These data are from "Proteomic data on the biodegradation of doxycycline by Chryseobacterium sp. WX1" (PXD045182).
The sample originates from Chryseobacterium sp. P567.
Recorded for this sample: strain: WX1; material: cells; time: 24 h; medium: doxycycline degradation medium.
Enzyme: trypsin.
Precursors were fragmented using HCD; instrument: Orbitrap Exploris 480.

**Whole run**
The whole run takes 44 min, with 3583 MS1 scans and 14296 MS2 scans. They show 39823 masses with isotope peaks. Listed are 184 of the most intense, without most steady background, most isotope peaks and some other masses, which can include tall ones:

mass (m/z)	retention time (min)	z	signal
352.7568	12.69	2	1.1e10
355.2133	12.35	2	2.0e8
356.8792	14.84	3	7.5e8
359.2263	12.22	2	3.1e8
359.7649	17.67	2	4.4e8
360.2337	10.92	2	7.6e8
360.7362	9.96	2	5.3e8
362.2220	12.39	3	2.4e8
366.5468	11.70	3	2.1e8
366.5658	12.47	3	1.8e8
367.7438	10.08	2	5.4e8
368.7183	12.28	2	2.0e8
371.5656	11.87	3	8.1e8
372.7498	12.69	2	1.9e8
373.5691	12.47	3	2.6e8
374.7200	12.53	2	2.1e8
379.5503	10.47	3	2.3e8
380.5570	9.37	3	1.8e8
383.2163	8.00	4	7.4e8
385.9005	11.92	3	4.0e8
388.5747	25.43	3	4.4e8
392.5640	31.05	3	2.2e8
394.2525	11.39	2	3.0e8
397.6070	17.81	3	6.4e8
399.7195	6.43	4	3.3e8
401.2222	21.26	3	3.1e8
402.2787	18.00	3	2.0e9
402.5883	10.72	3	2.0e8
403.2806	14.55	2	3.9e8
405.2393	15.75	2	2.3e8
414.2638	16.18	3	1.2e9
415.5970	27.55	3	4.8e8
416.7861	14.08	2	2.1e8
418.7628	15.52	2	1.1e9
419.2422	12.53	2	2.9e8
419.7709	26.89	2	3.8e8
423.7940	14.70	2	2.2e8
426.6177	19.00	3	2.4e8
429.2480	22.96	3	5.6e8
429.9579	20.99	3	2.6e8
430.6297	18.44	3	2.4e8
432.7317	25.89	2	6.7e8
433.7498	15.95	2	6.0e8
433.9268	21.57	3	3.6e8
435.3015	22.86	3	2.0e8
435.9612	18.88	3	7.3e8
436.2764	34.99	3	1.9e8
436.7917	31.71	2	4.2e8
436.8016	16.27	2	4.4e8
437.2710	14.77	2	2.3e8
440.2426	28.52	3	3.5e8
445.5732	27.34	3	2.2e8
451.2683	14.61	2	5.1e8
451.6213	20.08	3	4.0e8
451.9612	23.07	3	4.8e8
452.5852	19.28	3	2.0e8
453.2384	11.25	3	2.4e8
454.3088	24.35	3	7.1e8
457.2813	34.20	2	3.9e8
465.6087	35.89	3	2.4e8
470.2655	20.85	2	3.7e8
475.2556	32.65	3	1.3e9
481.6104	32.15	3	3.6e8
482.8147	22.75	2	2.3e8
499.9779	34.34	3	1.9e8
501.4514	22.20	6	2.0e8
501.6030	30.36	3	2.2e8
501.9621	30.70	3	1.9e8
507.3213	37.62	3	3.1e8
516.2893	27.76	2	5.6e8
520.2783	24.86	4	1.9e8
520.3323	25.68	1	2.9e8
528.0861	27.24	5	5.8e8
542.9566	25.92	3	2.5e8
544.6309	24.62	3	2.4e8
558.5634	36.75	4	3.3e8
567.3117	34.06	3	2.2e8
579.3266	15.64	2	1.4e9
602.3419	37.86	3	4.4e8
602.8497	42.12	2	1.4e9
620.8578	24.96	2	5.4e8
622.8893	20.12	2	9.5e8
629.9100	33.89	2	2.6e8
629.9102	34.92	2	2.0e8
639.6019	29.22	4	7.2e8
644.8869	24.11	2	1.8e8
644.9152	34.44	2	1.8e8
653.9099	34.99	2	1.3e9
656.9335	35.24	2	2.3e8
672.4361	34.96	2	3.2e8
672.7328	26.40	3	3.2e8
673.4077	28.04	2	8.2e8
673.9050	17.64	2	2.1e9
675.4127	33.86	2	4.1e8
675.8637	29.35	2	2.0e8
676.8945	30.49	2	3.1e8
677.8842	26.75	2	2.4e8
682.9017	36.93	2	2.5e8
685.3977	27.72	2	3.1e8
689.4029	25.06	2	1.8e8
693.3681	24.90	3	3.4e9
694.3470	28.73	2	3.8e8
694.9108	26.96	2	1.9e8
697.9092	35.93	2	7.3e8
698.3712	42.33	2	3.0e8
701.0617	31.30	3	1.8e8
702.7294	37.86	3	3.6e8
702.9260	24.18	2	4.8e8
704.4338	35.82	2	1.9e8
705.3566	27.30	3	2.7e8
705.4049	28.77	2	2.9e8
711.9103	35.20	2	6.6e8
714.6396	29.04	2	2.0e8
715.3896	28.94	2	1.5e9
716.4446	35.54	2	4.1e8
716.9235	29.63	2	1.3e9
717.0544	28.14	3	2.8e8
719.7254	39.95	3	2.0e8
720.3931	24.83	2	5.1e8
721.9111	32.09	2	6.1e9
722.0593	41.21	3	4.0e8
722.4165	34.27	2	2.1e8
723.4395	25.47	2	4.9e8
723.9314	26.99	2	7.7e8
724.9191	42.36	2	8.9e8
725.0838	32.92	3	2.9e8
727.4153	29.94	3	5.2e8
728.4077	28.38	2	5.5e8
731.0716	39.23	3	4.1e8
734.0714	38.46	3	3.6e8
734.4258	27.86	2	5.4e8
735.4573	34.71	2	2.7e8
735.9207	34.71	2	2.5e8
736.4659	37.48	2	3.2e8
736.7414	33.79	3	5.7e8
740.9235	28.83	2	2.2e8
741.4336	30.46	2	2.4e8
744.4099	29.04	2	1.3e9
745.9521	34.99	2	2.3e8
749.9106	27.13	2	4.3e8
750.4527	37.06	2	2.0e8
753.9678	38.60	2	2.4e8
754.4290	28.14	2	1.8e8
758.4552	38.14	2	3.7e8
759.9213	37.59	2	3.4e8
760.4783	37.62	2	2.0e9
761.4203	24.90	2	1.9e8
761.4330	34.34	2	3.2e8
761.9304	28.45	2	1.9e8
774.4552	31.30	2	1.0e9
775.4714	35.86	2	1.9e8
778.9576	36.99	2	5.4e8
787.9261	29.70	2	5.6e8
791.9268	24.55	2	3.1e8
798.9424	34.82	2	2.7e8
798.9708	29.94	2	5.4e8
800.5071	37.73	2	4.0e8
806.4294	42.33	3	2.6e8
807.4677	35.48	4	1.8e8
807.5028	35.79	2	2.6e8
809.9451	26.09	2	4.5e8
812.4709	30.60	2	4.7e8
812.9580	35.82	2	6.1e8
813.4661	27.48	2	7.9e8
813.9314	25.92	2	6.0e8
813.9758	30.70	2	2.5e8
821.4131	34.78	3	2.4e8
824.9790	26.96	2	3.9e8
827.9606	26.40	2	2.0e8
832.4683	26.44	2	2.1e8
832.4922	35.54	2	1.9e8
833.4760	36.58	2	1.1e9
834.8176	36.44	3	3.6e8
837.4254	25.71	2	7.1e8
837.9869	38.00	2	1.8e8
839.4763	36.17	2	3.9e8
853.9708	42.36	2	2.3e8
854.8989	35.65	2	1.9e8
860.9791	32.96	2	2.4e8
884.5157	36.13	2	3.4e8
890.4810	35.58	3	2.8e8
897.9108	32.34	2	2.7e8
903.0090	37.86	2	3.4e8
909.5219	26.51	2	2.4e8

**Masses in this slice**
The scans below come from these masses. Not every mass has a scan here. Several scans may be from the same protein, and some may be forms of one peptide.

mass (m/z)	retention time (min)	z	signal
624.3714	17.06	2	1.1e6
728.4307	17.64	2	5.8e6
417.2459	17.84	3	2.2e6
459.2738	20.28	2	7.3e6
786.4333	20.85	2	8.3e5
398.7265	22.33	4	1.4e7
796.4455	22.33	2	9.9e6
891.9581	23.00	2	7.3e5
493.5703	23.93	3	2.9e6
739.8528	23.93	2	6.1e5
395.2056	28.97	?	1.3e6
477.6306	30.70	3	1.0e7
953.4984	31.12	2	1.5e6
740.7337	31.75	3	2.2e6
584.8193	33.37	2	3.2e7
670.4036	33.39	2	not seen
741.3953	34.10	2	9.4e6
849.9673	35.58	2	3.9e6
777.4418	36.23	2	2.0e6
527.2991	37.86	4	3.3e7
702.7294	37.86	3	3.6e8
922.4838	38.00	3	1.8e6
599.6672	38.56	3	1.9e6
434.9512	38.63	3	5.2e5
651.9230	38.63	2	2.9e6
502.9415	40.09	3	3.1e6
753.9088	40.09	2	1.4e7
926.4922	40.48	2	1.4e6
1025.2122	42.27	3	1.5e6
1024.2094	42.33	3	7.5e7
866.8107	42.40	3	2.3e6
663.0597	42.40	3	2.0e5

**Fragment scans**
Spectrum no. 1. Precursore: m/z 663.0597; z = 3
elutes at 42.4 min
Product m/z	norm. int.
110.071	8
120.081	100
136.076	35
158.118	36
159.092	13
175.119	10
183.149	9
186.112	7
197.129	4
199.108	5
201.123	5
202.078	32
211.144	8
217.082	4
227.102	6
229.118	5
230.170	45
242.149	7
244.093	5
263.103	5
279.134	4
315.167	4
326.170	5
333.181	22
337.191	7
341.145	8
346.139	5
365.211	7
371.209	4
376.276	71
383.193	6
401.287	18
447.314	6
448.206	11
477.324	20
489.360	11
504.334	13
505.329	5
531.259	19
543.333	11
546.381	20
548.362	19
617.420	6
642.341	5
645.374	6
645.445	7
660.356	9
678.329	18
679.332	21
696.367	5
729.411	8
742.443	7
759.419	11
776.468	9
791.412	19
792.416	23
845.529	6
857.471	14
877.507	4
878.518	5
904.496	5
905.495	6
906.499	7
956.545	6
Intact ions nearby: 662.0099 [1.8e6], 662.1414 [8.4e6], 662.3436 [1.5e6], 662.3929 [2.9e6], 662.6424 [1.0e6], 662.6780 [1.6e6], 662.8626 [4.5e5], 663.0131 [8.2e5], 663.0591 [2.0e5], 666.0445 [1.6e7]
Best candidate: [TMT6plex]-AEIWQVVEGTVGIK[TMT6plex] (firm)
From: Phosphoheptose isomerase (EU348_17795, A0A411DRE5, Chryseobacterium indologenes)
Peak labels: 159.092 [imm(W)]; 230.170 [tag ion]; 376.276 [y1]; 489.360 [y2]; 543.333 [b3]; 546.381 [y3]; 645.445 [y4]; 729.411 [b4]; 857.471 [b5]; 956.545 [b6]

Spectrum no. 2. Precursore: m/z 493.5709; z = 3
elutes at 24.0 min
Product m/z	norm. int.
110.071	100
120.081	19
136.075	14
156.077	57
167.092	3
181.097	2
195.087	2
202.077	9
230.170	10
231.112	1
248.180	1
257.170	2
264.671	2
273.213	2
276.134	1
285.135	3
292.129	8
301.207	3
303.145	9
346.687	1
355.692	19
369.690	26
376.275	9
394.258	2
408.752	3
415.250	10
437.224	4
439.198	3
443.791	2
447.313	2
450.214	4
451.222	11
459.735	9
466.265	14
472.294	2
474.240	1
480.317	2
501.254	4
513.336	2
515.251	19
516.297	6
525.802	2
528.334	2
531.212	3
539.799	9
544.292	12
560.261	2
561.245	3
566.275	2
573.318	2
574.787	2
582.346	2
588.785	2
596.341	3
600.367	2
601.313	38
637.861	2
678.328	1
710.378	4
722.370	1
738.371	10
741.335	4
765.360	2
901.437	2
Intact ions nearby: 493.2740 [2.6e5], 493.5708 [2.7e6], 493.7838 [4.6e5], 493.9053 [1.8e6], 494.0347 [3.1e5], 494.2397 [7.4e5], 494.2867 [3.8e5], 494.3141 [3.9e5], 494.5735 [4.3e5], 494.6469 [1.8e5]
Best candidate: [TMT6plex]-ANEGHYQFFH (firm)
From: HAD-IB family hydrolase (EG352_20980, A0A1Z3VXB7, Chryseobacterium indologenes)
Peak labels: 110.071 [imm(H)]; 120.081 [imm(F)]; 136.075 [imm(Y)]; 156.077 [y1]; 167.092 [GH-CO internal]; 195.087 [GH internal]; 230.170 [tag ion]; 273.213 [a1]; 276.134 [QF internal]; 285.135 [y2-H2O]; 292.129 [YQ internal]; 301.207 [b1]; 303.145 [y2]; 369.690 [b5^2]; 415.250 [b2]; 439.198 [YQF internal]; 450.214 [y3]; 451.222 [b6^2]; 515.251 [b7^2]; 516.297 [a3]; 544.292 [b3]; 560.261 [y4-H2O]; 561.245 [y4-NH3]; 573.318 [a4]; 588.785 [b8^2]; 601.313 [b4]; 710.378 [a5]; 738.371 [b5]; 741.335 [y5]; 901.437 [b6]

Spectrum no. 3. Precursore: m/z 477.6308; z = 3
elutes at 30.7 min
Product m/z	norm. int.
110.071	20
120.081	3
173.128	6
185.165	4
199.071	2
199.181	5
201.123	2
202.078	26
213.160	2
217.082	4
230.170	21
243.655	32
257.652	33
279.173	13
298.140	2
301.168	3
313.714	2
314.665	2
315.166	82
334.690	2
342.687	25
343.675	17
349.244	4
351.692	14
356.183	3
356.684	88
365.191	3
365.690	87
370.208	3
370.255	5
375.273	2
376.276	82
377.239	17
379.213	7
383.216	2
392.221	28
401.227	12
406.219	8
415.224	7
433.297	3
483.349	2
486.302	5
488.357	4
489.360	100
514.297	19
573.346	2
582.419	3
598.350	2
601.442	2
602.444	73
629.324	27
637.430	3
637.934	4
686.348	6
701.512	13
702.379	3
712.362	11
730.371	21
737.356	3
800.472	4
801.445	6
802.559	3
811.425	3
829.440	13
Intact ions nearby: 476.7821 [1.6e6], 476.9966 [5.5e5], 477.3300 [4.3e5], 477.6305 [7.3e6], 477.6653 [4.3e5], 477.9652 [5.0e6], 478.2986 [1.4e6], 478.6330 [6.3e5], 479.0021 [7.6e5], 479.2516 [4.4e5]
Best candidate: [TMT6plex]-FHDTVLLK[TMT6plex] (firm)
From: Cyanophycinase (EU348_15955, A0A411DQF2, Chryseobacterium indologenes)
Peak labels: 110.071 [imm(H)]; 120.081 [imm(F)]; 173.128 [TV-CO internal]; 185.165 [VL-CO internal]; 199.071 [DT-H2O internal]; 201.123 [TV internal]; 213.160 [VL internal]; 217.082 [DT internal]; 230.170 [tag ion]; 257.652 [b2^2]; 315.166 [b3^2]; 349.244 [a1]; 356.684 [b4-H2O^2]; 365.690 [b4^2]; 376.276 [y1]; 377.239 [b1]; 406.219 [b5-H2O^2]; 415.224 [b5^2]; 486.302 [a2]; 489.360 [y2]; 514.297 [b2]; 602.444 [y3]; 629.324 [b3]; 701.512 [y4]; 702.379 [a4]; 712.362 [b4-H2O]; 730.371 [b4]; 801.445 [a5]; 802.559 [y5]; 811.425 [b5-H2O]; 829.440 [b5]

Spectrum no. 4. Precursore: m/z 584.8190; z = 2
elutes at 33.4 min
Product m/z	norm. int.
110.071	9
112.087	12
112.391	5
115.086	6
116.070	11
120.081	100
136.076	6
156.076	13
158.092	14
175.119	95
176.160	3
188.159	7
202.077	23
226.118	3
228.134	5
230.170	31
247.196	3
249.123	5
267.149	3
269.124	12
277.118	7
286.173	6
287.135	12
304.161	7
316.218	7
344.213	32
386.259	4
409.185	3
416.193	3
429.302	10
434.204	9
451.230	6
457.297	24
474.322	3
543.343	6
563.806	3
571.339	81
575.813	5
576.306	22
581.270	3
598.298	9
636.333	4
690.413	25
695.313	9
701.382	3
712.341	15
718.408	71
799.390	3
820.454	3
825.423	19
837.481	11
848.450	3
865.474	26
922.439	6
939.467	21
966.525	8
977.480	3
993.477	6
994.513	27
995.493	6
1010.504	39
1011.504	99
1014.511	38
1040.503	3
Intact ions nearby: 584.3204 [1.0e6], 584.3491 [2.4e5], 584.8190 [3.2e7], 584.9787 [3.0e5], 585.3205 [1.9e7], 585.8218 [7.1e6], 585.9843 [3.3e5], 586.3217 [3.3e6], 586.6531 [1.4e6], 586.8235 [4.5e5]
Best candidate: [TMT6plex]-NLNFFER (firm)
From: Cyanophycinase (EU348_15955, A0A411DQF2, Chryseobacterium indologenes)
Peak labels: 112.087 [imm(R-NH3)]; 120.081 [imm(F)]; 158.092 [y1-NH3]; 175.119 [y1]; 228.134 [LN internal]; 230.170 [tag ion]; 249.123 [FE-CO internal]; 277.118 [FE internal]; 287.135 [y2-NH3]; 304.161 [y2]; 316.218 [a1]; 344.213 [b1]; 409.185 [NFF internal]; 429.302 [a2]; 434.204 [y3-NH3]; 451.230 [y3]; 457.297 [b2]; 543.343 [a3]; 571.339 [b3]; 575.813 [precursor-H2O^2]; 576.306 [precursor-NH3^2]; 581.270 [y4-NH3]; 598.298 [y4]; 690.413 [a4]; 695.313 [y5-NH3]; 701.382 [b4-NH3]; 712.341 [y5]; 718.408 [b4]; 825.423 [y6]; 837.481 [a5]; 848.450 [b5-NH3]; 865.474 [b5]; 966.525 [a6]; 994.513 [b6]

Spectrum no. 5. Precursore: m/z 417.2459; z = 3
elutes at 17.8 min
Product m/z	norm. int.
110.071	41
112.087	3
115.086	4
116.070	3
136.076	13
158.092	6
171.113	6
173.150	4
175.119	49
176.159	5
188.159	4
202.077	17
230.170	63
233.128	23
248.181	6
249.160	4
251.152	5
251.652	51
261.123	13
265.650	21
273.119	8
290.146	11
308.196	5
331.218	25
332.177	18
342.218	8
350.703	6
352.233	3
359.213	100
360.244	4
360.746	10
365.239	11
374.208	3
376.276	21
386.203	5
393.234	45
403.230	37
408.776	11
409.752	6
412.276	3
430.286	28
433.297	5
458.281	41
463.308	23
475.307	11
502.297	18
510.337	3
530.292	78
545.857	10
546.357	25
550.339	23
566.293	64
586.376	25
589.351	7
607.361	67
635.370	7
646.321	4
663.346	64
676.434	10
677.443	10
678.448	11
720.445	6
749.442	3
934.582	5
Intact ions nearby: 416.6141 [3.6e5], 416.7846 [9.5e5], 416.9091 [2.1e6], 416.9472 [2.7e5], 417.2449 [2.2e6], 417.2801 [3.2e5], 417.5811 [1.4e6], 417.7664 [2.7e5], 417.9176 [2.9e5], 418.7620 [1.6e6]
Best candidate: [TMT6plex]-YHLGSSK[TMT6plex] (good)
From: oxoglutarate dehydrogenase (succinyl-transferring) (EU348_07545, A0A411DKZ5, Chryseobacterium indologenes)
Peak labels: 110.071 [imm(H)]; 136.076 [imm(Y)]; 230.170 [tag ion]; 265.650 [b2^2]; 350.703 [b4^2]; 365.239 [a1]; 376.276 [y1]; 393.234 [b1]; 463.308 [y2]; 502.297 [a2]; 530.292 [b2]; 550.339 [y3]; 589.351 [y4-H2O]; 607.361 [y4]; 720.445 [y5]

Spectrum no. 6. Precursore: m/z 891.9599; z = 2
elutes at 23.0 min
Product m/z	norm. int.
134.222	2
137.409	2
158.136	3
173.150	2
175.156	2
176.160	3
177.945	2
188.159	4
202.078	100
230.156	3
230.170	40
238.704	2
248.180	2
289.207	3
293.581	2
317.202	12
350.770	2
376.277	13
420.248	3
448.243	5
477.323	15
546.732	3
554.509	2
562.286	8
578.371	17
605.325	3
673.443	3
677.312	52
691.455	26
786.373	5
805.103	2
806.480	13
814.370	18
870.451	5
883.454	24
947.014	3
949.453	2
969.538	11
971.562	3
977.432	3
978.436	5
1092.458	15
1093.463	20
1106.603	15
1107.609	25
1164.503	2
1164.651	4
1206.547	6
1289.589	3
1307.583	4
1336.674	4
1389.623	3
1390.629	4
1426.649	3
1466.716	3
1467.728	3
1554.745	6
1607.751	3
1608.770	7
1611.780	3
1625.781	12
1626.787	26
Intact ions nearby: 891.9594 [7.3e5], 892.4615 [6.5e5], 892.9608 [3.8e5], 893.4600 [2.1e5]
Best candidate: [TMT6plex]-SMNDHYDLTTK[TMT6plex] (firm)
From: Cyanophycinase (EU348_15955, A0A411DQF2, Chryseobacterium indologenes)
Peak labels: 230.170 [tag ion]; 289.207 [a1]; 317.202 [b1]; 376.277 [y1]; 420.248 [a2]; 448.243 [b2]; 477.323 [y2]; 546.732 [b7^2]; 562.286 [b3]; 578.371 [y3]; 673.443 [y4-H2O]; 677.312 [b4]; 691.455 [y4]; 786.373 [a5]; 806.480 [y5]; 814.370 [b5]; 883.454 [precursor-NH3^2]; 969.538 [y6]; 977.432 [b6]; 1092.458 [b7]; 1093.463 [b7 M+1]; 1106.603 [y7]; 1389.623 [b10-H2O]; 1390.629 [b10-H2O M+1]; 1466.716 [y10]; 1467.728 [y10 M+1]

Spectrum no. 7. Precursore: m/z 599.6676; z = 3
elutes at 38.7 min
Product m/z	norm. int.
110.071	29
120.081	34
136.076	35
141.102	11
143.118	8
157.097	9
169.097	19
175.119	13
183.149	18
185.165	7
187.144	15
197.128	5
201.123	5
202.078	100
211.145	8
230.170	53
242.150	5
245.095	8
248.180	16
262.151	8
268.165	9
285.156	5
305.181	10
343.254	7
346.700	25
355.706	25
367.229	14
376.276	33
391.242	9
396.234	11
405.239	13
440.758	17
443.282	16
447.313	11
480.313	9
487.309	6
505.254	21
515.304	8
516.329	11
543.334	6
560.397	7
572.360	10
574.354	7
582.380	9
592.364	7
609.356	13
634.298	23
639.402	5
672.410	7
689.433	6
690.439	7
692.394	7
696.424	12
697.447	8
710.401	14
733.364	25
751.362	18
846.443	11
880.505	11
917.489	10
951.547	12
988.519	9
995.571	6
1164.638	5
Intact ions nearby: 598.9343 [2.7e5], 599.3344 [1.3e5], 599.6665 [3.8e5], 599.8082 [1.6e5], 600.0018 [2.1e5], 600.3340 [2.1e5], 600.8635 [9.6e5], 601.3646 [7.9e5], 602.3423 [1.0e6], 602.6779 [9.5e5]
Best candidate: [TMT6plex]-HLETVAALVEGIC[Carbamidomethyl]R (firm)
From: oxoglutarate dehydrogenase (succinyl-transferring) (EU348_07545, A0A411DKZ5, Chryseobacterium indologenes)
Peak labels: 110.071 [imm(H)]; 175.119 [y1]; 230.170 [tag ion]; 242.150 [VAA internal]; 305.181 [b3^2]; 346.700 [b4-H2O^2]; 355.706 [b4^2]; 367.229 [b1]; 396.234 [b5-H2O^2]; 405.239 [b5^2]; 440.758 [b6^2]; 480.313 [b2]; 505.254 [y4]; 609.356 [b3]; 634.298 [y5]; 692.394 [b4-H2O]; 710.401 [b4]; 733.364 [y6]; 846.443 [y7]; 880.505 [b6]; 917.489 [y8]; 951.547 [b7]; 988.519 [y9]

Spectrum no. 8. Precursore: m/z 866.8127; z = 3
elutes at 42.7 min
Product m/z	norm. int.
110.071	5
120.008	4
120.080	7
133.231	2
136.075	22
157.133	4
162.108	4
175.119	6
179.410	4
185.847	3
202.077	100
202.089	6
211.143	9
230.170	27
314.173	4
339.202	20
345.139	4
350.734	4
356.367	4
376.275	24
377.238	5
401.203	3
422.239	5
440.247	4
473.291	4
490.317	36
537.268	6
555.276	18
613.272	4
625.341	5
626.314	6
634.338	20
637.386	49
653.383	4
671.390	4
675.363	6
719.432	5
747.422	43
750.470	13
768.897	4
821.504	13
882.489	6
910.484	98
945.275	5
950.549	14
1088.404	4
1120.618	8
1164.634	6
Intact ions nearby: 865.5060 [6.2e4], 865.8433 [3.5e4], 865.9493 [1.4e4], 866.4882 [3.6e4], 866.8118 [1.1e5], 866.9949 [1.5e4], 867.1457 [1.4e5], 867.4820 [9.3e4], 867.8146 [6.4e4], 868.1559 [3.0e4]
Best candidate: [TMT6plex]-FEQLYPLQTDAIEAIFNK[TMT6plex] (firm)
From: oxoglutarate dehydrogenase (succinyl-transferring) (EU348_07545, A0A411DKZ5, Chryseobacterium indologenes)
Peak labels: 120.080 [imm(F)]; 136.075 [imm(Y)]; 211.143 [PL internal]; 230.170 [tag ion]; 339.202 [PLQ internal]; 345.139 [QTD internal]; 376.275 [y1]; 377.238 [b1]; 401.203 [TDAI internal]; 440.247 [PLQT internal]; 473.291 [y2-NH3]; 490.317 [y2]; 555.276 [PLQTD internal]; 626.314 [PLQTDA internal]; 634.338 [b3]; 637.386 [y3]; 747.422 [b4]; 750.470 [y4]; 821.504 [y5]; 882.489 [a5]; 910.484 [b5]; 950.549 [y6]; 1120.618 [b7]

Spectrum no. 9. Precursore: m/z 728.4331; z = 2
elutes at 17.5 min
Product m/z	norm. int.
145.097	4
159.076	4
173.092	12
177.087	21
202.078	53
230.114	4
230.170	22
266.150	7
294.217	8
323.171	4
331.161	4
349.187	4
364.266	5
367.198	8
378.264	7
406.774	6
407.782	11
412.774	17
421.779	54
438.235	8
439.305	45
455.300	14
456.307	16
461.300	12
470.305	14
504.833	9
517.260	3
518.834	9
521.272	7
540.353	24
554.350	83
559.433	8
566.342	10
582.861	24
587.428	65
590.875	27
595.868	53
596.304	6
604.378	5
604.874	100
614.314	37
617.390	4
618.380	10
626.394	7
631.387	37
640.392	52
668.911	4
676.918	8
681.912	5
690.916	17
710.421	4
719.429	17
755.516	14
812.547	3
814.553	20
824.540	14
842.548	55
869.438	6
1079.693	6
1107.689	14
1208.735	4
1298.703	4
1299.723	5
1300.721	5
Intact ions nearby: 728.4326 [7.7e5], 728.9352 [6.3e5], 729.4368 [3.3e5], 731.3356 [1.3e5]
Best candidate: [TMT6plex]-K[TMT6plex]PASPPATATG (firm)
From: DUF2911 domain-containing protein (EG352_07980, A0A1Z3W282, Chryseobacterium indologenes)
Peak labels: 145.097 [AT-CO internal]; 159.076 [y2-H2O]; 173.092 [AT internal]; 177.087 [y2]; 230.114 [y3-H2O]; 230.170 [tag ion]; 266.150 [PPA internal]; 331.161 [y4-H2O]; 367.198 [PPAT internal]; 438.235 [PPATA internal]; 461.300 [b5-H2O^2]; 470.305 [b5^2]; 517.260 [y6]; 518.834 [b6^2]; 521.272 [PASPPA internal]; 554.350 [b7^2]; 559.433 [a1]; 587.428 [b1]; 595.868 [b8-H2O^2]; 596.304 [y7-H2O]; 604.874 [b8^2]; 614.314 [y7]; 631.387 [b9-H2O^2]; 640.392 [b9^2]; 681.912 [b10-H2O^2]; 690.916 [b10^2]; 719.429 [precursor-H2O^2]; 755.516 [b3]; 814.553 [a4]; 824.540 [b4-H2O]; 842.548 [b4]; 869.438 [y10]; 1079.693 [a7]; 1107.689 [b7]; 1208.735 [b8]

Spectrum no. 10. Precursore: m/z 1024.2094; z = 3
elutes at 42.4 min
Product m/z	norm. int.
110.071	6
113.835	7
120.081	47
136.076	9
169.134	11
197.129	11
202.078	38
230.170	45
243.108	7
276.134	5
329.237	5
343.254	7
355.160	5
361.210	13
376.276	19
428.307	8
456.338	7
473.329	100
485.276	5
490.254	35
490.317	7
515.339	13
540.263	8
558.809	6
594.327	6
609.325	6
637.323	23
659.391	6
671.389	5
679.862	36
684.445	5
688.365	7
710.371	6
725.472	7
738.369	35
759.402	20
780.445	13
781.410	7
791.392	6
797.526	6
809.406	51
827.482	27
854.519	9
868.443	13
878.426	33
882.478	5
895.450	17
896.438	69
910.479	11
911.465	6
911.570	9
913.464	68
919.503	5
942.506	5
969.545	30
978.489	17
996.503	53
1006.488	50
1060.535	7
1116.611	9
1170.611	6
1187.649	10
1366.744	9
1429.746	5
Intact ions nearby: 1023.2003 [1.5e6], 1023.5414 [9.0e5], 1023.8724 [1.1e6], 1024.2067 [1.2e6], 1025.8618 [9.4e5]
Best candidate: [TMT6plex]-VVSPLEDFANGAFQPVLDDPAADPK[TMT6plex] (firm)
From: oxoglutarate dehydrogenase (succinyl-transferring) (EU348_07545, A0A411DKZ5, Chryseobacterium indologenes)
Peak labels: 120.081 [imm(F)]; 230.170 [tag ion]; 243.108 [ANG internal]; 276.134 [GAF internal]; 329.237 [b1]; 355.160 [DPAA internal]; 376.276 [y1]; 428.307 [b2]; 473.329 [y2]; 515.339 [b3]; 540.263 [PVLDD internal]; 637.323 [PVLDDP internal]; 659.391 [y4]; 725.472 [b5]; 827.482 [y6]; 854.519 [b6]; 942.506 [y7]; 969.545 [b7]; 1116.611 [b8]; 1170.611 [y9]; 1187.649 [b9]; 1366.744 [y11]; 1429.746 [b12]

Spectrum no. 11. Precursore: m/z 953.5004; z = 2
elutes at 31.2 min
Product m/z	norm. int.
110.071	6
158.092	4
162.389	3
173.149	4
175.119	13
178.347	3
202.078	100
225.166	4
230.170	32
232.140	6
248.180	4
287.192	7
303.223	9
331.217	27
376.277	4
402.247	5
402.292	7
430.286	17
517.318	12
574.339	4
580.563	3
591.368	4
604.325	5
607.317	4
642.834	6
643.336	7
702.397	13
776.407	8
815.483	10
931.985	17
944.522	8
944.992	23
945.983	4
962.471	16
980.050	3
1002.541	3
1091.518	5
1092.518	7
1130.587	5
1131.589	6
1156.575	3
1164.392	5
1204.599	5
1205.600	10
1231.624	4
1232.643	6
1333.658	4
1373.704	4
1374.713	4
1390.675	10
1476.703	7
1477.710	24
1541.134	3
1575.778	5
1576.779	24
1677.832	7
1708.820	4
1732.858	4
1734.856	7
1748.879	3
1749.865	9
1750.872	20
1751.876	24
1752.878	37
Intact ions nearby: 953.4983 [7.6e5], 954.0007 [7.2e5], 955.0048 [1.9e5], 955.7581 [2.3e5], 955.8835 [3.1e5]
Best candidate: [TMT6plex]-TVSGQLEGETAAMGLGR (firm)
From: Asparagine--tRNA ligase (asnS, A0A411DJV4, Chryseobacterium indologenes)
Peak labels: 158.092 [y1-NH3]; 175.119 [y1]; 230.170 [tag ion]; 232.140 [y2]; 303.223 [a1]; 331.217 [b1]; 402.247 [y4]; 402.292 [a2]; 430.286 [b2]; 517.318 [b3]; 574.339 [b4]; 604.325 [y6]; 702.397 [b5]; 776.407 [y8]; 815.483 [b6]; 944.522 [b7]; 944.992 [precursor-NH3^2]; 962.471 [y10]; 1091.518 [y11]; 1130.587 [b9]; 1131.589 [b9 M+1]; 1204.599 [y12]; 1231.624 [b10]; 1373.704 [b12]; 1374.713 [b12 M+1]; 1476.703 [y15]; 1575.778 [y16]

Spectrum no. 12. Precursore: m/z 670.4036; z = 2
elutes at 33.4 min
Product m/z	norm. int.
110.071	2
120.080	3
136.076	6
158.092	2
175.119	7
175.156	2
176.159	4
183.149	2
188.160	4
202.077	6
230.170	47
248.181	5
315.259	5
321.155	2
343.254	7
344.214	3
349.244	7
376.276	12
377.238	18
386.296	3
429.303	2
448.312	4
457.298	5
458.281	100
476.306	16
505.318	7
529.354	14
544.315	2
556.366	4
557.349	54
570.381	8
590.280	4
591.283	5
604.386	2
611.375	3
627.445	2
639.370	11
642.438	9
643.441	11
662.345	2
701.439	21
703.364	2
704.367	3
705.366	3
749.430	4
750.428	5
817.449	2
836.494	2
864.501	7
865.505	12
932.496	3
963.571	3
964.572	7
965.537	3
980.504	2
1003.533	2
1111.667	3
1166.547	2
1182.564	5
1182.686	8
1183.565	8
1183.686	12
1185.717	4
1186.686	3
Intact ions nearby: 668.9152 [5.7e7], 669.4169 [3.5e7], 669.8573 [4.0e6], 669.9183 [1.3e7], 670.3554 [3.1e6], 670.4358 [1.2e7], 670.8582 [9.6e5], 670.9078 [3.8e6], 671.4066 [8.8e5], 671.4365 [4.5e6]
Best candidate: [TMT6plex]-FVYPVEK[TMT6plex] (firm)
From: a variant or close relative of Asparagine--tRNA ligase (asnS, A0A411DJV4, Chryseobacterium indologenes)
Peak labels: 120.080 [imm(F)]; 136.076 [imm(Y)]; 230.170 [tag ion]; 349.244 [a1]; 376.276 [y1]; 377.238 [b1]; 448.312 [a2]; 476.306 [b2]; 505.318 [y2]; 604.386 [y3]; 611.375 [a3]; 639.370 [b3]; 701.439 [y4]; 864.501 [y5]; 963.571 [y6]

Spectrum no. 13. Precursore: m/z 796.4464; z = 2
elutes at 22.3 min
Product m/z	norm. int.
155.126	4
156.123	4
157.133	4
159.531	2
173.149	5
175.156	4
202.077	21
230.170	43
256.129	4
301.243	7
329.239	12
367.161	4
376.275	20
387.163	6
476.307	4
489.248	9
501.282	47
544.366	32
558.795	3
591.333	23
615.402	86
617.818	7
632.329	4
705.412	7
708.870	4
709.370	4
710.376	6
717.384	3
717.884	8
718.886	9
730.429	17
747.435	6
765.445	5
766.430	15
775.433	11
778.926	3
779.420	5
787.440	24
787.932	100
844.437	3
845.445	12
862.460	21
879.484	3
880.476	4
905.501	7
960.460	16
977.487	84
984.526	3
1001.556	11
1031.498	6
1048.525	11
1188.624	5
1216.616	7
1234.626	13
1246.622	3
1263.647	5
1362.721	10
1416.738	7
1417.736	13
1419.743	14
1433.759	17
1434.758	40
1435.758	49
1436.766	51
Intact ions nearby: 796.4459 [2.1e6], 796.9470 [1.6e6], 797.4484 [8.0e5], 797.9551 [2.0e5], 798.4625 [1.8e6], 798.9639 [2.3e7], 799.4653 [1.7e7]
Best candidate: [TMT6plex]-VFDRDDAPAK[TMT6plex] (firm)
From: oxoglutarate dehydrogenase (succinyl-transferring) (EU348_07545, A0A411DKZ5, Chryseobacterium indologenes)
Peak labels: 230.170 [tag ion]; 301.243 [a1]; 329.239 [b1]; 376.275 [y1]; 387.163 [DRD internal]; 476.307 [b2]; 489.248 [b6^2]; 501.282 [y7^2]; 544.366 [y3]; 558.795 [y8^2]; 591.333 [b3]; 615.402 [y4]; 632.329 [y9^2]; 730.429 [y5]; 747.435 [b4]; 787.440 [precursor-H2O^2]; 787.932 [precursor-NH3^2]; 862.460 [b5]; 960.460 [b6-NH3]; 977.487 [b6]; 984.526 [y7-NH3]; 1001.556 [y7]; 1031.498 [b7-NH3]; 1048.525 [b7]; 1188.624 [a9]; 1216.616 [b9]; 1246.622 [y9-NH3]; 1263.647 [y9]

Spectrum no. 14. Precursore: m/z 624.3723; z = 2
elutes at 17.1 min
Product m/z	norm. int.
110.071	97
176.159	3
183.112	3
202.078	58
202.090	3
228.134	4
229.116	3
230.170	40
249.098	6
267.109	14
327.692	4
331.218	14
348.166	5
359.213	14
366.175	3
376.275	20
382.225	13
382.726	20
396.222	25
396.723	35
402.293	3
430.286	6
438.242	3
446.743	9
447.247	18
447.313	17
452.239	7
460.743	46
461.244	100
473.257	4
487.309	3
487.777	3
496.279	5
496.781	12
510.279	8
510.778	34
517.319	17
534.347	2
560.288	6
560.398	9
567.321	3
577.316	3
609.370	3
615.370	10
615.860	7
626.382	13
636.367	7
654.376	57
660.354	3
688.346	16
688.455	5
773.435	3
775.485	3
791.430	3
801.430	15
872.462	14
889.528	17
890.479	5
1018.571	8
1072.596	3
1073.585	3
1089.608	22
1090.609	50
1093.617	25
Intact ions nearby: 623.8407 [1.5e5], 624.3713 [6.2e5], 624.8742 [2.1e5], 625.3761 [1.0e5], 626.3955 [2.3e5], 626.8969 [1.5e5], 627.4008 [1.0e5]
Best candidate: [TMT6plex]-EGGSQLAK[TMT6plex] (good)
From: Rrf2 family transcriptional regulator (EG352_19490, A0A1Z3W894, Chryseobacterium indologenes)
Peak labels: 230.170 [tag ion]; 331.218 [a1]; 359.213 [b1]; 376.275 [y1]; 430.286 [y2-NH3]; 447.313 [y2]; 473.257 [b3]; 560.288 [b4]; 560.398 [y3]; 615.370 [precursor-H2O^2]; 615.860 [precursor-NH3^2]; 660.354 [a5]; 688.346 [b5]; 688.455 [y4]; 773.435 [a6]; 775.485 [y5]; 801.430 [b6]; 872.462 [b7]; 889.528 [y7]

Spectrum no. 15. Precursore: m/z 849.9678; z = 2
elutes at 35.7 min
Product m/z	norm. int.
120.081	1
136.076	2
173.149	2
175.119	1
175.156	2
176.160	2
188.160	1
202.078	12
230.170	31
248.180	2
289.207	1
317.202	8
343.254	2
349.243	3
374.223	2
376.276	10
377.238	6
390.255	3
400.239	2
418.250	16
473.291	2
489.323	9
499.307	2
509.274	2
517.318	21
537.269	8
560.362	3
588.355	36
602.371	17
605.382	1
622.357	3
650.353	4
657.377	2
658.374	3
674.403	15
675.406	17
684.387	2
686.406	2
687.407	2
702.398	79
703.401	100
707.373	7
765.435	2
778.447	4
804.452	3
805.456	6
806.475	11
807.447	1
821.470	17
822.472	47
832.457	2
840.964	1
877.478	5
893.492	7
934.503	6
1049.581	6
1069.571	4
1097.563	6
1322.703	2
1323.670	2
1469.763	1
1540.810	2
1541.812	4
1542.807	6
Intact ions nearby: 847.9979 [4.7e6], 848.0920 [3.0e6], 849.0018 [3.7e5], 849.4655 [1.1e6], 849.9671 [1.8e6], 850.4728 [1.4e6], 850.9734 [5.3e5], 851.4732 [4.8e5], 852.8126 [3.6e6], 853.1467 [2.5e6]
Best candidate: [TMT6plex]-FC[Carbamidomethyl]IGVAGYPEK[TMT6plex] (firm)
From: Methylenetetrahydrofolate reductase (metF, A0A4U8VTI1, Chryseobacterium indologenes)
Peak labels: 120.081 [imm(F)]; 136.076 [imm(Y)]; 230.170 [tag ion]; 349.243 [a1]; 376.276 [y1]; 377.238 [b1]; 509.274 [a2]; 537.269 [b2]; 602.371 [y3]; 622.357 [a3]; 650.353 [b3]; 707.373 [b4]; 765.435 [y4]; 804.452 [y5-H2O]; 840.964 [precursor-H2O^2]; 877.478 [b6]; 893.492 [y6]; 934.503 [b7]; 1049.581 [y8]; 1069.571 [a8]; 1097.563 [b8]; 1322.703 [y10]; 1323.670 [b10]

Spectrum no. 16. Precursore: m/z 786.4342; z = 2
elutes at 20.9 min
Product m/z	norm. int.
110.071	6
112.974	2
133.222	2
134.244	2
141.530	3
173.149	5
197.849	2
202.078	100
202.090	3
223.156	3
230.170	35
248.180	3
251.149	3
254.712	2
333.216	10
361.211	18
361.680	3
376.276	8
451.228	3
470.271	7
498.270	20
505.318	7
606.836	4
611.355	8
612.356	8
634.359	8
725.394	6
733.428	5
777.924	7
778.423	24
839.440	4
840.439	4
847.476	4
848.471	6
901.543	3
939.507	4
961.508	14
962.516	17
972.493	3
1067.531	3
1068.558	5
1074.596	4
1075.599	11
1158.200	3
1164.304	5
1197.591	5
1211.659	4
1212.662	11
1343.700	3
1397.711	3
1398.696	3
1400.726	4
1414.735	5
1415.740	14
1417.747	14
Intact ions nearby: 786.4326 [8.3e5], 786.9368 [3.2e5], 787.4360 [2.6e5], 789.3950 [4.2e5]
Best candidate: [TMT6plex]-MHINNVEEK[TMT6plex] (firm)
From: oxoglutarate dehydrogenase (succinyl-transferring) (EU348_07545, A0A411DKZ5, Chryseobacterium indologenes)
Peak labels: 110.071 [imm(H)]; 230.170 [tag ion]; 333.216 [a1]; 361.211 [b1]; 376.276 [y1]; 470.271 [a2]; 498.270 [b2]; 505.318 [y2]; 611.355 [b3]; 634.359 [y3]; 725.394 [b4]; 733.428 [y4]; 777.924 [precursor-NH3^2]; 839.440 [b5]; 840.439 [b5 M+1]; 847.476 [y5]; 961.508 [y6]; 962.516 [y6 M+1]; 1074.596 [y7]; 1211.659 [y8]

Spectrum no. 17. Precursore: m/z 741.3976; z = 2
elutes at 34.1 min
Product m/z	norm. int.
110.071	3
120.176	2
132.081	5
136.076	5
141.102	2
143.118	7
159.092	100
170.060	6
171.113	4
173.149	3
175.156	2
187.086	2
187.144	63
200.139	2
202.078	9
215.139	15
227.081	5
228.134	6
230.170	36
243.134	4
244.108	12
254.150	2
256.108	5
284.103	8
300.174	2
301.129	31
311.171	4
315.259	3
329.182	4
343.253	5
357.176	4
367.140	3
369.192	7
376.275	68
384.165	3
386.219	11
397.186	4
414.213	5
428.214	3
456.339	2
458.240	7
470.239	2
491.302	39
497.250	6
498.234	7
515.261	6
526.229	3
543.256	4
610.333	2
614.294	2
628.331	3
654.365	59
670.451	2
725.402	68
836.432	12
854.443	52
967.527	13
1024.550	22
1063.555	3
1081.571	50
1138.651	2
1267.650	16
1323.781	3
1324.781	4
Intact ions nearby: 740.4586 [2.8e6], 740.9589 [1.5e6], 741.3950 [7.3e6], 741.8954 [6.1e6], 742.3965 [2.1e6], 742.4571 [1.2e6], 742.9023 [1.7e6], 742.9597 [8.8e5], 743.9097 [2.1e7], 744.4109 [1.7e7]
Best candidate: TIWGGLEAYDK[TMT6plex] (firm)
From: DUF2911 domain-containing protein (EG352_07980, A0A1Z3W282, Chryseobacterium indologenes)
Peak labels: 136.076 [imm(Y)]; 143.118 [GL-CO internal]; 159.092 [imm(W)]; 171.113 [GL internal]; 187.144 [a2]; 215.139 [b2]; 228.134 [GGL internal]; 230.170 [tag ion]; 243.134 [LE internal]; 244.108 [WG internal]; 301.129 [WGG internal]; 357.176 [GGLE internal]; 376.275 [y1]; 414.213 [IWGG internal]; 458.240 [b4]; 491.302 [y2]; 497.250 [b5-H2O]; 515.261 [b5]; 610.333 [b6-H2O]; 654.365 [y3]; 725.402 [y4]; 836.432 [y5-H2O]; 854.443 [y5]; 967.527 [y6]; 1024.550 [y7]; 1063.555 [y8-H2O]; 1081.571 [y8]; 1267.650 [y9]

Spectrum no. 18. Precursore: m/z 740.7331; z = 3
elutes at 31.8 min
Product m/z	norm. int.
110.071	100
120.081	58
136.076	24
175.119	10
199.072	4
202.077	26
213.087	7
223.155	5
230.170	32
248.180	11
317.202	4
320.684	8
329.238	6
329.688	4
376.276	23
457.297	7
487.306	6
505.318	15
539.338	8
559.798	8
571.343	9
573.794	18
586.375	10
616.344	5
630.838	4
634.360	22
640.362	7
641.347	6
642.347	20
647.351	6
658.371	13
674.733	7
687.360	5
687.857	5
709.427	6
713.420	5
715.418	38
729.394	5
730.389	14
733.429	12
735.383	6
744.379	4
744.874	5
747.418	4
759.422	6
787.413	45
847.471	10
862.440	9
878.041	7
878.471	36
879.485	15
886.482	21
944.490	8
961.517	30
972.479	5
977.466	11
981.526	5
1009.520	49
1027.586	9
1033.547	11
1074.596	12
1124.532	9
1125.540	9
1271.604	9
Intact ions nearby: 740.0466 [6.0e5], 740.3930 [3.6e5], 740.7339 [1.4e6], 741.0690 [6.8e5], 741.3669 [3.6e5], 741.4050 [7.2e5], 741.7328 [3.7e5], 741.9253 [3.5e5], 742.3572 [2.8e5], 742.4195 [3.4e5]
Relative to scan 16, the neutral mass is about 648.32 Da heavier. Recurring here: scan 16's y1, y2, y3, y4, y5, y6 and y7. Shifted by that mass: that scan's b1 to 1009.520 (b7 here).
Best candidate: [TMT6plex]-SIGVEYMHINNVEEK[TMT6plex] (good)
From: oxoglutarate dehydrogenase (succinyl-transferring) (EU348_07545, A0A411DKZ5, Chryseobacterium indologenes)
Peak labels: 110.071 [imm(H)]; 136.076 [imm(Y)]; 230.170 [tag ion]; 317.202 [b1]; 376.276 [y1]; 487.306 [b3]; 505.318 [y2]; 573.794 [b8^2]; 586.375 [b4]; 616.344 [y3-H2O]; 634.360 [y3]; 687.360 [b10^2]; 687.857 [b10^2 M+1]; 715.418 [b5]; 733.429 [y4]; 744.379 [b11^2]; 744.874 [y10-NH3^2]; 847.471 [y5]; 944.490 [y6-NH3]; 961.517 [y6]; 981.526 [a7]; 1009.520 [b7]; 1074.596 [y7]

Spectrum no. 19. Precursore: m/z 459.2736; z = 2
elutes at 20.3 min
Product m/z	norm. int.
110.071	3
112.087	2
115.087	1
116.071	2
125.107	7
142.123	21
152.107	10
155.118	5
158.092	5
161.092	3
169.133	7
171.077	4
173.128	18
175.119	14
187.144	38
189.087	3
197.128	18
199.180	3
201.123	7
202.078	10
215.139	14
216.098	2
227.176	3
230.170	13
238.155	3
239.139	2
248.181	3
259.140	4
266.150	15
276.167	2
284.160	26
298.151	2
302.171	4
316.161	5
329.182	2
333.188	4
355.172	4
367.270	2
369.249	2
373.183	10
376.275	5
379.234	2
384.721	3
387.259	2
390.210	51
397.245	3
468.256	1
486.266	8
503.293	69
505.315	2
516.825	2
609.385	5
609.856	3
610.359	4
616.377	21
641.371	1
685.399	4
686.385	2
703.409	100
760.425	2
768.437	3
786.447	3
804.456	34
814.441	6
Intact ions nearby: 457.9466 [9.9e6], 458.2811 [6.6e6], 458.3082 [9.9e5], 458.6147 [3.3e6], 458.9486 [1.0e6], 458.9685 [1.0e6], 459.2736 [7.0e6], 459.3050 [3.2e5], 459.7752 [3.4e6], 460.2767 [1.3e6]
Best candidate: LTSILGGTR (firm)
From: Cyanophycinase (EU348_15955, A0A411DQF2, Chryseobacterium indologenes)
Peak labels: 112.087 [imm(R-NH3)]; 158.092 [y1-NH3]; 161.092 [TS-CO internal]; 171.077 [TS-H2O internal]; 173.128 [SI-CO internal]; 175.119 [y1]; 187.144 [a2]; 189.087 [TS internal]; 197.128 [b2-H2O]; 199.180 [IL-CO internal]; 201.123 [SI internal]; 215.139 [b2]; 216.098 [GGT internal]; 227.176 [IL internal]; 259.140 [y2-NH3]; 276.167 [y2]; 284.160 [b3-H2O]; 302.171 [b3]; 316.161 [y3-NH3]; 329.182 [LGGT internal]; 333.188 [y3]; 373.183 [y4-NH3]; 390.210 [y4]; 397.245 [b4-H2O]; 486.266 [y5-NH3]; 503.293 [y5]; 616.377 [y6]; 685.399 [y7-H2O]; 686.385 [y7-NH3]; 703.409 [y7]; 786.447 [y8-H2O]; 804.456 [y8]

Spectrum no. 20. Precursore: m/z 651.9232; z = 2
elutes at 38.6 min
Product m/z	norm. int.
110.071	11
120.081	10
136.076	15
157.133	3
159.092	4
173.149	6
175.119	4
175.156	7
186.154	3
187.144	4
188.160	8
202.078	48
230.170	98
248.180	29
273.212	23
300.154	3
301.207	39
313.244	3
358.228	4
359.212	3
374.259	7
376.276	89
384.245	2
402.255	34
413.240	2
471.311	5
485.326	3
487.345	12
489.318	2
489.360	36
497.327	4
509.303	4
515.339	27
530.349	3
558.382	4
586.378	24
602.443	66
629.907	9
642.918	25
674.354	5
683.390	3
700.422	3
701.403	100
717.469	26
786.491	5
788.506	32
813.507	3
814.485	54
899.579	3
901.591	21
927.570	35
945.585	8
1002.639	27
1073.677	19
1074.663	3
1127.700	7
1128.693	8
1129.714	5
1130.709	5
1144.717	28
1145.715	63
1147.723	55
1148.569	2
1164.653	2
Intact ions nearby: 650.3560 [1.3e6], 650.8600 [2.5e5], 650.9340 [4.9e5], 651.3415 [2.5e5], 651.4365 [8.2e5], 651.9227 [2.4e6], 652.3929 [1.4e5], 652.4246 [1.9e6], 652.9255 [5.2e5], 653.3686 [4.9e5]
Best candidate: [TMT6plex]-ATLADLIK[TMT6plex] (firm)
From: oxoglutarate dehydrogenase (succinyl-transferring) (EU348_07545, A0A411DKZ5, Chryseobacterium indologenes)
Peak labels: 230.170 [tag ion]; 273.212 [a1]; 300.154 [LAD internal]; 301.207 [b1]; 374.259 [a2]; 376.276 [y1]; 384.245 [b2-H2O]; 402.255 [b2]; 413.240 [LADL internal]; 487.345 [a3]; 489.360 [y2]; 497.327 [b3-H2O]; 515.339 [b3]; 558.382 [a4]; 586.378 [b4]; 602.443 [y3]; 642.918 [precursor-H2O^2]; 683.390 [b5-H2O]; 701.403 [b5]; 717.469 [y4]; 786.491 [a6]; 788.506 [y5]; 814.485 [b6]; 899.579 [a7]; 901.591 [y6]; 927.570 [b7]; 1002.639 [y7]

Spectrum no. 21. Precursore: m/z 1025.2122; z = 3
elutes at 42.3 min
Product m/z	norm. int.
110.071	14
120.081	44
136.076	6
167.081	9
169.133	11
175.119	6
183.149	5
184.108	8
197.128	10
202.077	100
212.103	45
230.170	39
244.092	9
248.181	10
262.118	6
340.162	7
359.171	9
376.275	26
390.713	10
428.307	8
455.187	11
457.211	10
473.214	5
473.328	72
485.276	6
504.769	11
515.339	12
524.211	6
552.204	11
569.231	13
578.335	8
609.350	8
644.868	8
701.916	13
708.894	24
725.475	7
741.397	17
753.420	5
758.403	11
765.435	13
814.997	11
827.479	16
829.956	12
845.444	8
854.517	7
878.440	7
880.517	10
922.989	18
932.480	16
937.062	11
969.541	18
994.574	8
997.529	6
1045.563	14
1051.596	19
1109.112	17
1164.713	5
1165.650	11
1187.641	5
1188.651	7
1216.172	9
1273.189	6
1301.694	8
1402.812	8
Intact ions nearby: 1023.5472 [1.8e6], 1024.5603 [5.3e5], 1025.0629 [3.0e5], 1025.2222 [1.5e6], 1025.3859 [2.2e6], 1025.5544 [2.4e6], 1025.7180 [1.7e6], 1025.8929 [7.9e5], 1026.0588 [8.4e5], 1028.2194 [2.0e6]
Best candidate: [TMT6plex]-VVSPLEDFANGAFQPVLDDPAADPK[TMT6plex] as its M+3 isotope (good)
From: oxoglutarate dehydrogenase (succinyl-transferring) (EU348_07545, A0A411DKZ5, Chryseobacterium indologenes)
Peak labels: 120.081 [imm(F)]; 230.170 [tag ion]; 376.275 [y1]; 428.307 [b2]; 473.328 [y2]; 515.339 [b3]; 725.475 [b5]; 827.479 [y6]; 854.517 [b6]; 969.541 [b7]; 1187.641 [b9]; 1188.651 [b9 M+1]; 1301.694 [b10]

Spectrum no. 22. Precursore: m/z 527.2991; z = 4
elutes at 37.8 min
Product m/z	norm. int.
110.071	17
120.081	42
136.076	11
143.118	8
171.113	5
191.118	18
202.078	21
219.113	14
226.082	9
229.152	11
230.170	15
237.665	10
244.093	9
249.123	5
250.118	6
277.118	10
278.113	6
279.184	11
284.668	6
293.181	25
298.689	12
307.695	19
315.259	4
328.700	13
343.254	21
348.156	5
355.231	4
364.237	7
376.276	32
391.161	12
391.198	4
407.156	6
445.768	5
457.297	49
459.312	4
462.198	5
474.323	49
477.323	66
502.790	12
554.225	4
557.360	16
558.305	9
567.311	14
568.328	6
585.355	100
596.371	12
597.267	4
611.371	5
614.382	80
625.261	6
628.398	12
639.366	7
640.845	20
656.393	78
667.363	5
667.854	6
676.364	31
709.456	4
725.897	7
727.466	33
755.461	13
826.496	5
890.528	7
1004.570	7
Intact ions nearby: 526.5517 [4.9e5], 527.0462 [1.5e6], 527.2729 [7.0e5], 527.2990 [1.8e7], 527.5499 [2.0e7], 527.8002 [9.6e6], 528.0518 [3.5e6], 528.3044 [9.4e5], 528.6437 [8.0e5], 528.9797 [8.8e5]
Best candidate: [TMT6plex]-LNQAVAFENYLHTK[TMT6plex] (firm)
From: oxoglutarate dehydrogenase (succinyl-transferring) (EU348_07545, A0A411DKZ5, Chryseobacterium indologenes)
Peak labels: 110.071 [imm(H)]; 120.081 [imm(F)]; 136.076 [imm(Y)]; 143.118 [AV-CO internal]; 171.113 [AV internal]; 191.118 [AF-CO internal]; 219.113 [AF internal]; 226.082 [EN-H2O internal]; 230.170 [tag ion]; 244.093 [EN internal]; 249.123 [FE-CO internal]; 250.118 [NY-CO internal]; 277.118 [FE internal]; 278.113 [NY internal]; 298.689 [y3-H2O^2]; 307.695 [y3^2]; 315.259 [a1]; 343.254 [b1]; 348.156 [AFE internal]; 355.231 [y4-H2O^2]; 364.237 [y4^2]; 376.276 [y1]; 391.161 [FEN internal]; 391.198 [NYL internal]; 407.156 [ENY internal]; 445.768 [y5^2]; 457.297 [b2]; 459.312 [y2-H2O]; 462.198 [AFEN internal]; 477.323 [y2]; 502.790 [y6^2]; 554.225 [FENY internal]; 557.360 [a3]; 558.305 [y7-H2O^2]; 567.311 [y7^2]; 568.328 [b3-NH3]; 585.355 [b3]; 596.371 [y3-H2O]; 614.382 [y3]; 628.398 [a4]; 639.366 [b4-NH3]; 640.845 [y8^2]; 656.393 [b4]; 667.363 [y9-H2O^2]; 667.854 [y9-NH3^2]; 676.364 [y9^2]; 709.456 [y4-H2O]; 725.897 [y10^2]; 727.466 [y4]; 755.461 [b5]; 826.496 [b6]; 890.528 [y5]; 1004.570 [y6]

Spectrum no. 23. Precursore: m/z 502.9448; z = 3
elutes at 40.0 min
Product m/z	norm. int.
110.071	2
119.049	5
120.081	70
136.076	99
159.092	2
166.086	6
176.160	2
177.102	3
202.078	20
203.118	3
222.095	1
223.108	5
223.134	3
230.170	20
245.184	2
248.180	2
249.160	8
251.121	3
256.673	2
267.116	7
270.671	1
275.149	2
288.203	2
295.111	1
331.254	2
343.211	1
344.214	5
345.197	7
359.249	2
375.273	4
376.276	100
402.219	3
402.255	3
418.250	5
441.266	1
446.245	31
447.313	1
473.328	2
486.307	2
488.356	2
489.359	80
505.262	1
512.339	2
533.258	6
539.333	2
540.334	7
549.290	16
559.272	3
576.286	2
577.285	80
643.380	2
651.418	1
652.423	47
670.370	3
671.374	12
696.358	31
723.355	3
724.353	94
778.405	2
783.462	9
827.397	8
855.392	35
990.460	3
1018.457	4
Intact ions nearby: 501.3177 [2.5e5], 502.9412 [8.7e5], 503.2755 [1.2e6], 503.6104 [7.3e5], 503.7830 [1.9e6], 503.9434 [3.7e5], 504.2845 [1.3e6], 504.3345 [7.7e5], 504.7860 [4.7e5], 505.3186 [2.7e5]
Best candidate: [TMT6plex]-DTMFMYLK[TMT6plex] (good)
From: HAD-IB family hydrolase (EG352_20980, A0A1Z3VXB7, Chryseobacterium indologenes)
Peak labels: 120.081 [imm(F)]; 136.076 [imm(Y)]; 230.170 [tag ion]; 245.184 [y2^2]; 267.116 [MY-CO internal]; 295.111 [MY internal]; 345.197 [b1]; 359.249 [y1-NH3]; 376.276 [y1]; 418.250 [a2]; 446.245 [b2]; 489.359 [y2]; 549.290 [a3]; 559.272 [b3-H2O]; 577.285 [b3]; 652.423 [y3]; 696.358 [a4]; 724.353 [b4]; 783.462 [y4]; 827.397 [a5]; 855.392 [b5]; 990.460 [a6]; 1018.457 [b6]

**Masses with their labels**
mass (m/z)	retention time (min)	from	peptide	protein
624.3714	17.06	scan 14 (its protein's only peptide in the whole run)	[TMT6plex]-EGGSQLAK[TMT6plex]	Rrf2 family transcriptional regulator (A0A1Z3W894) (rests on one peptide)
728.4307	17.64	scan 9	[TMT6plex]-K[TMT6plex]PASPPATATG	DUF2911 domain-containing protein (A0A1Z3W282)
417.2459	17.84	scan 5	[TMT6plex]-YHLGSSK[TMT6plex]	oxoglutarate dehydrogenase (succinyl-transferring) (A0A411DKZ5)
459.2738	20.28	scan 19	LTSILGGTR	Cyanophycinase (A0A411DQF2)
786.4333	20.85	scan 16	[TMT6plex]-MHINNVEEK[TMT6plex]	oxoglutarate dehydrogenase (succinyl-transferring) (A0A411DKZ5)
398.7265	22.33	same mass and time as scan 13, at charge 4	[TMT6plex]-VFDRDDAPAK[TMT6plex]	oxoglutarate dehydrogenase (succinyl-transferring) (A0A411DKZ5)
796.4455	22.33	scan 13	[TMT6plex]-VFDRDDAPAK[TMT6plex]	oxoglutarate dehydrogenase (succinyl-transferring) (A0A411DKZ5)
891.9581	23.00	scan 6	[TMT6plex]-SMNDHYDLTTK[TMT6plex]	Cyanophycinase (A0A411DQF2)
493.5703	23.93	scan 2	[TMT6plex]-ANEGHYQFFH	HAD-IB family hydrolase (A0A1Z3VXB7)
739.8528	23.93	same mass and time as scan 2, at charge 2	[TMT6plex]-ANEGHYQFFH	HAD-IB family hydrolase (A0A1Z3VXB7)
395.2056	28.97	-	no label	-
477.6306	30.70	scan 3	[TMT6plex]-FHDTVLLK[TMT6plex]	Cyanophycinase (A0A411DQF2)
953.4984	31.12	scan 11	[TMT6plex]-TVSGQLEGETAAMGLGR	asnS
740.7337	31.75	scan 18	[TMT6plex]-SIGVEYMHINNVEEK[TMT6plex]	oxoglutarate dehydrogenase (succinyl-transferring) (A0A411DKZ5)
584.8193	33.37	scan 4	[TMT6plex]-NLNFFER	Cyanophycinase (A0A411DQF2)
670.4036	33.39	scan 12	[TMT6plex]-FVYPVEK[TMT6plex]	a variant or close relative of asnS
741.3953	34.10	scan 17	TIWGGLEAYDK[TMT6plex]	DUF2911 domain-containing protein (A0A1Z3W282)
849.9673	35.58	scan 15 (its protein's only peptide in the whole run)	[TMT6plex]-FC[Carbamidomethyl]IGVAGYPEK[TMT6plex]	metF (rests on one peptide)
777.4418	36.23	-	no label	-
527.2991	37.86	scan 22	[TMT6plex]-LNQAVAFENYLHTK[TMT6plex]	oxoglutarate dehydrogenase (succinyl-transferring) (A0A411DKZ5)
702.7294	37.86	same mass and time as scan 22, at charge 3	[TMT6plex]-LNQAVAFENYLHTK[TMT6plex]	oxoglutarate dehydrogenase (succinyl-transferring) (A0A411DKZ5)
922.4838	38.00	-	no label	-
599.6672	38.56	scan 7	[TMT6plex]-HLETVAALVEGIC[Carbamidomethyl]R	oxoglutarate dehydrogenase (succinyl-transferring) (A0A411DKZ5)
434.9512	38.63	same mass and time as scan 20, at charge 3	[TMT6plex]-ATLADLIK[TMT6plex]	oxoglutarate dehydrogenase (succinyl-transferring) (A0A411DKZ5)
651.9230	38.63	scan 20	[TMT6plex]-ATLADLIK[TMT6plex]	oxoglutarate dehydrogenase (succinyl-transferring) (A0A411DKZ5)
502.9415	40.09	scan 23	[TMT6plex]-DTMFMYLK[TMT6plex]	HAD-IB family hydrolase (A0A1Z3VXB7)
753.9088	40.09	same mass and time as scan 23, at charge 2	[TMT6plex]-DTMFMYLK[TMT6plex]	HAD-IB family hydrolase (A0A1Z3VXB7)
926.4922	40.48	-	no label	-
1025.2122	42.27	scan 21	[TMT6plex]-VVSPLEDFANGAFQPVLDDPAADPK[TMT6plex] as its M+3 isotope	oxoglutarate dehydrogenase (succinyl-transferring) (A0A411DKZ5)
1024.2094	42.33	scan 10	[TMT6plex]-VVSPLEDFANGAFQPVLDDPAADPK[TMT6plex]	oxoglutarate dehydrogenase (succinyl-transferring) (A0A411DKZ5)
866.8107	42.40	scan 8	[TMT6plex]-FEQLYPLQTDAIEAIFNK[TMT6plex]	oxoglutarate dehydrogenase (succinyl-transferring) (A0A411DKZ5)
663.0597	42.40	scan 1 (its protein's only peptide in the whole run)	[TMT6plex]-AEIWQVVEGTVGIK[TMT6plex]	Phosphoheptose isomerase (A0A411DRE5) (rests on one peptide)

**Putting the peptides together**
- Scans 2 and 23: 2 peptides of HAD-IB family hydrolase (EG352_20980, A0A1Z3VXB7, Chryseobacterium indologenes). These scans cover residues 17-24 and 186-195 of its 195 residues.
- Scans 3, 4, 6 and 19: 4 peptides of Cyanophycinase (EU348_15955, A0A411DQF2, Chryseobacterium indologenes). These scans cover residues 32-38, 121-137 and 270-280 of its 296 residues.
- Scans 5, 7, 8, 10, 13, 16, 18, 20, 21 and 22: 9 peptides of oxoglutarate dehydrogenase (succinyl-transferring) (EU348_07545, A0A411DKZ5, Chryseobacterium indologenes). These scans cover residues 147-154, 163-177, 205-218, 296-302, 322-335, 788-812, 845-862 and 924-933 of its 938 residues.
- Scans 9 and 17: 2 peptides of DUF2911 domain-containing protein (EG352_07980, A0A1Z3W282, Chryseobacterium indologenes). These scans cover residues 28-38 and 58-68 of its 172 residues.
- Scans 11 and 12: 2 peptides of Asparagine--tRNA ligase (asnS, A0A411DJV4, Chryseobacterium indologenes) or of its close relatives.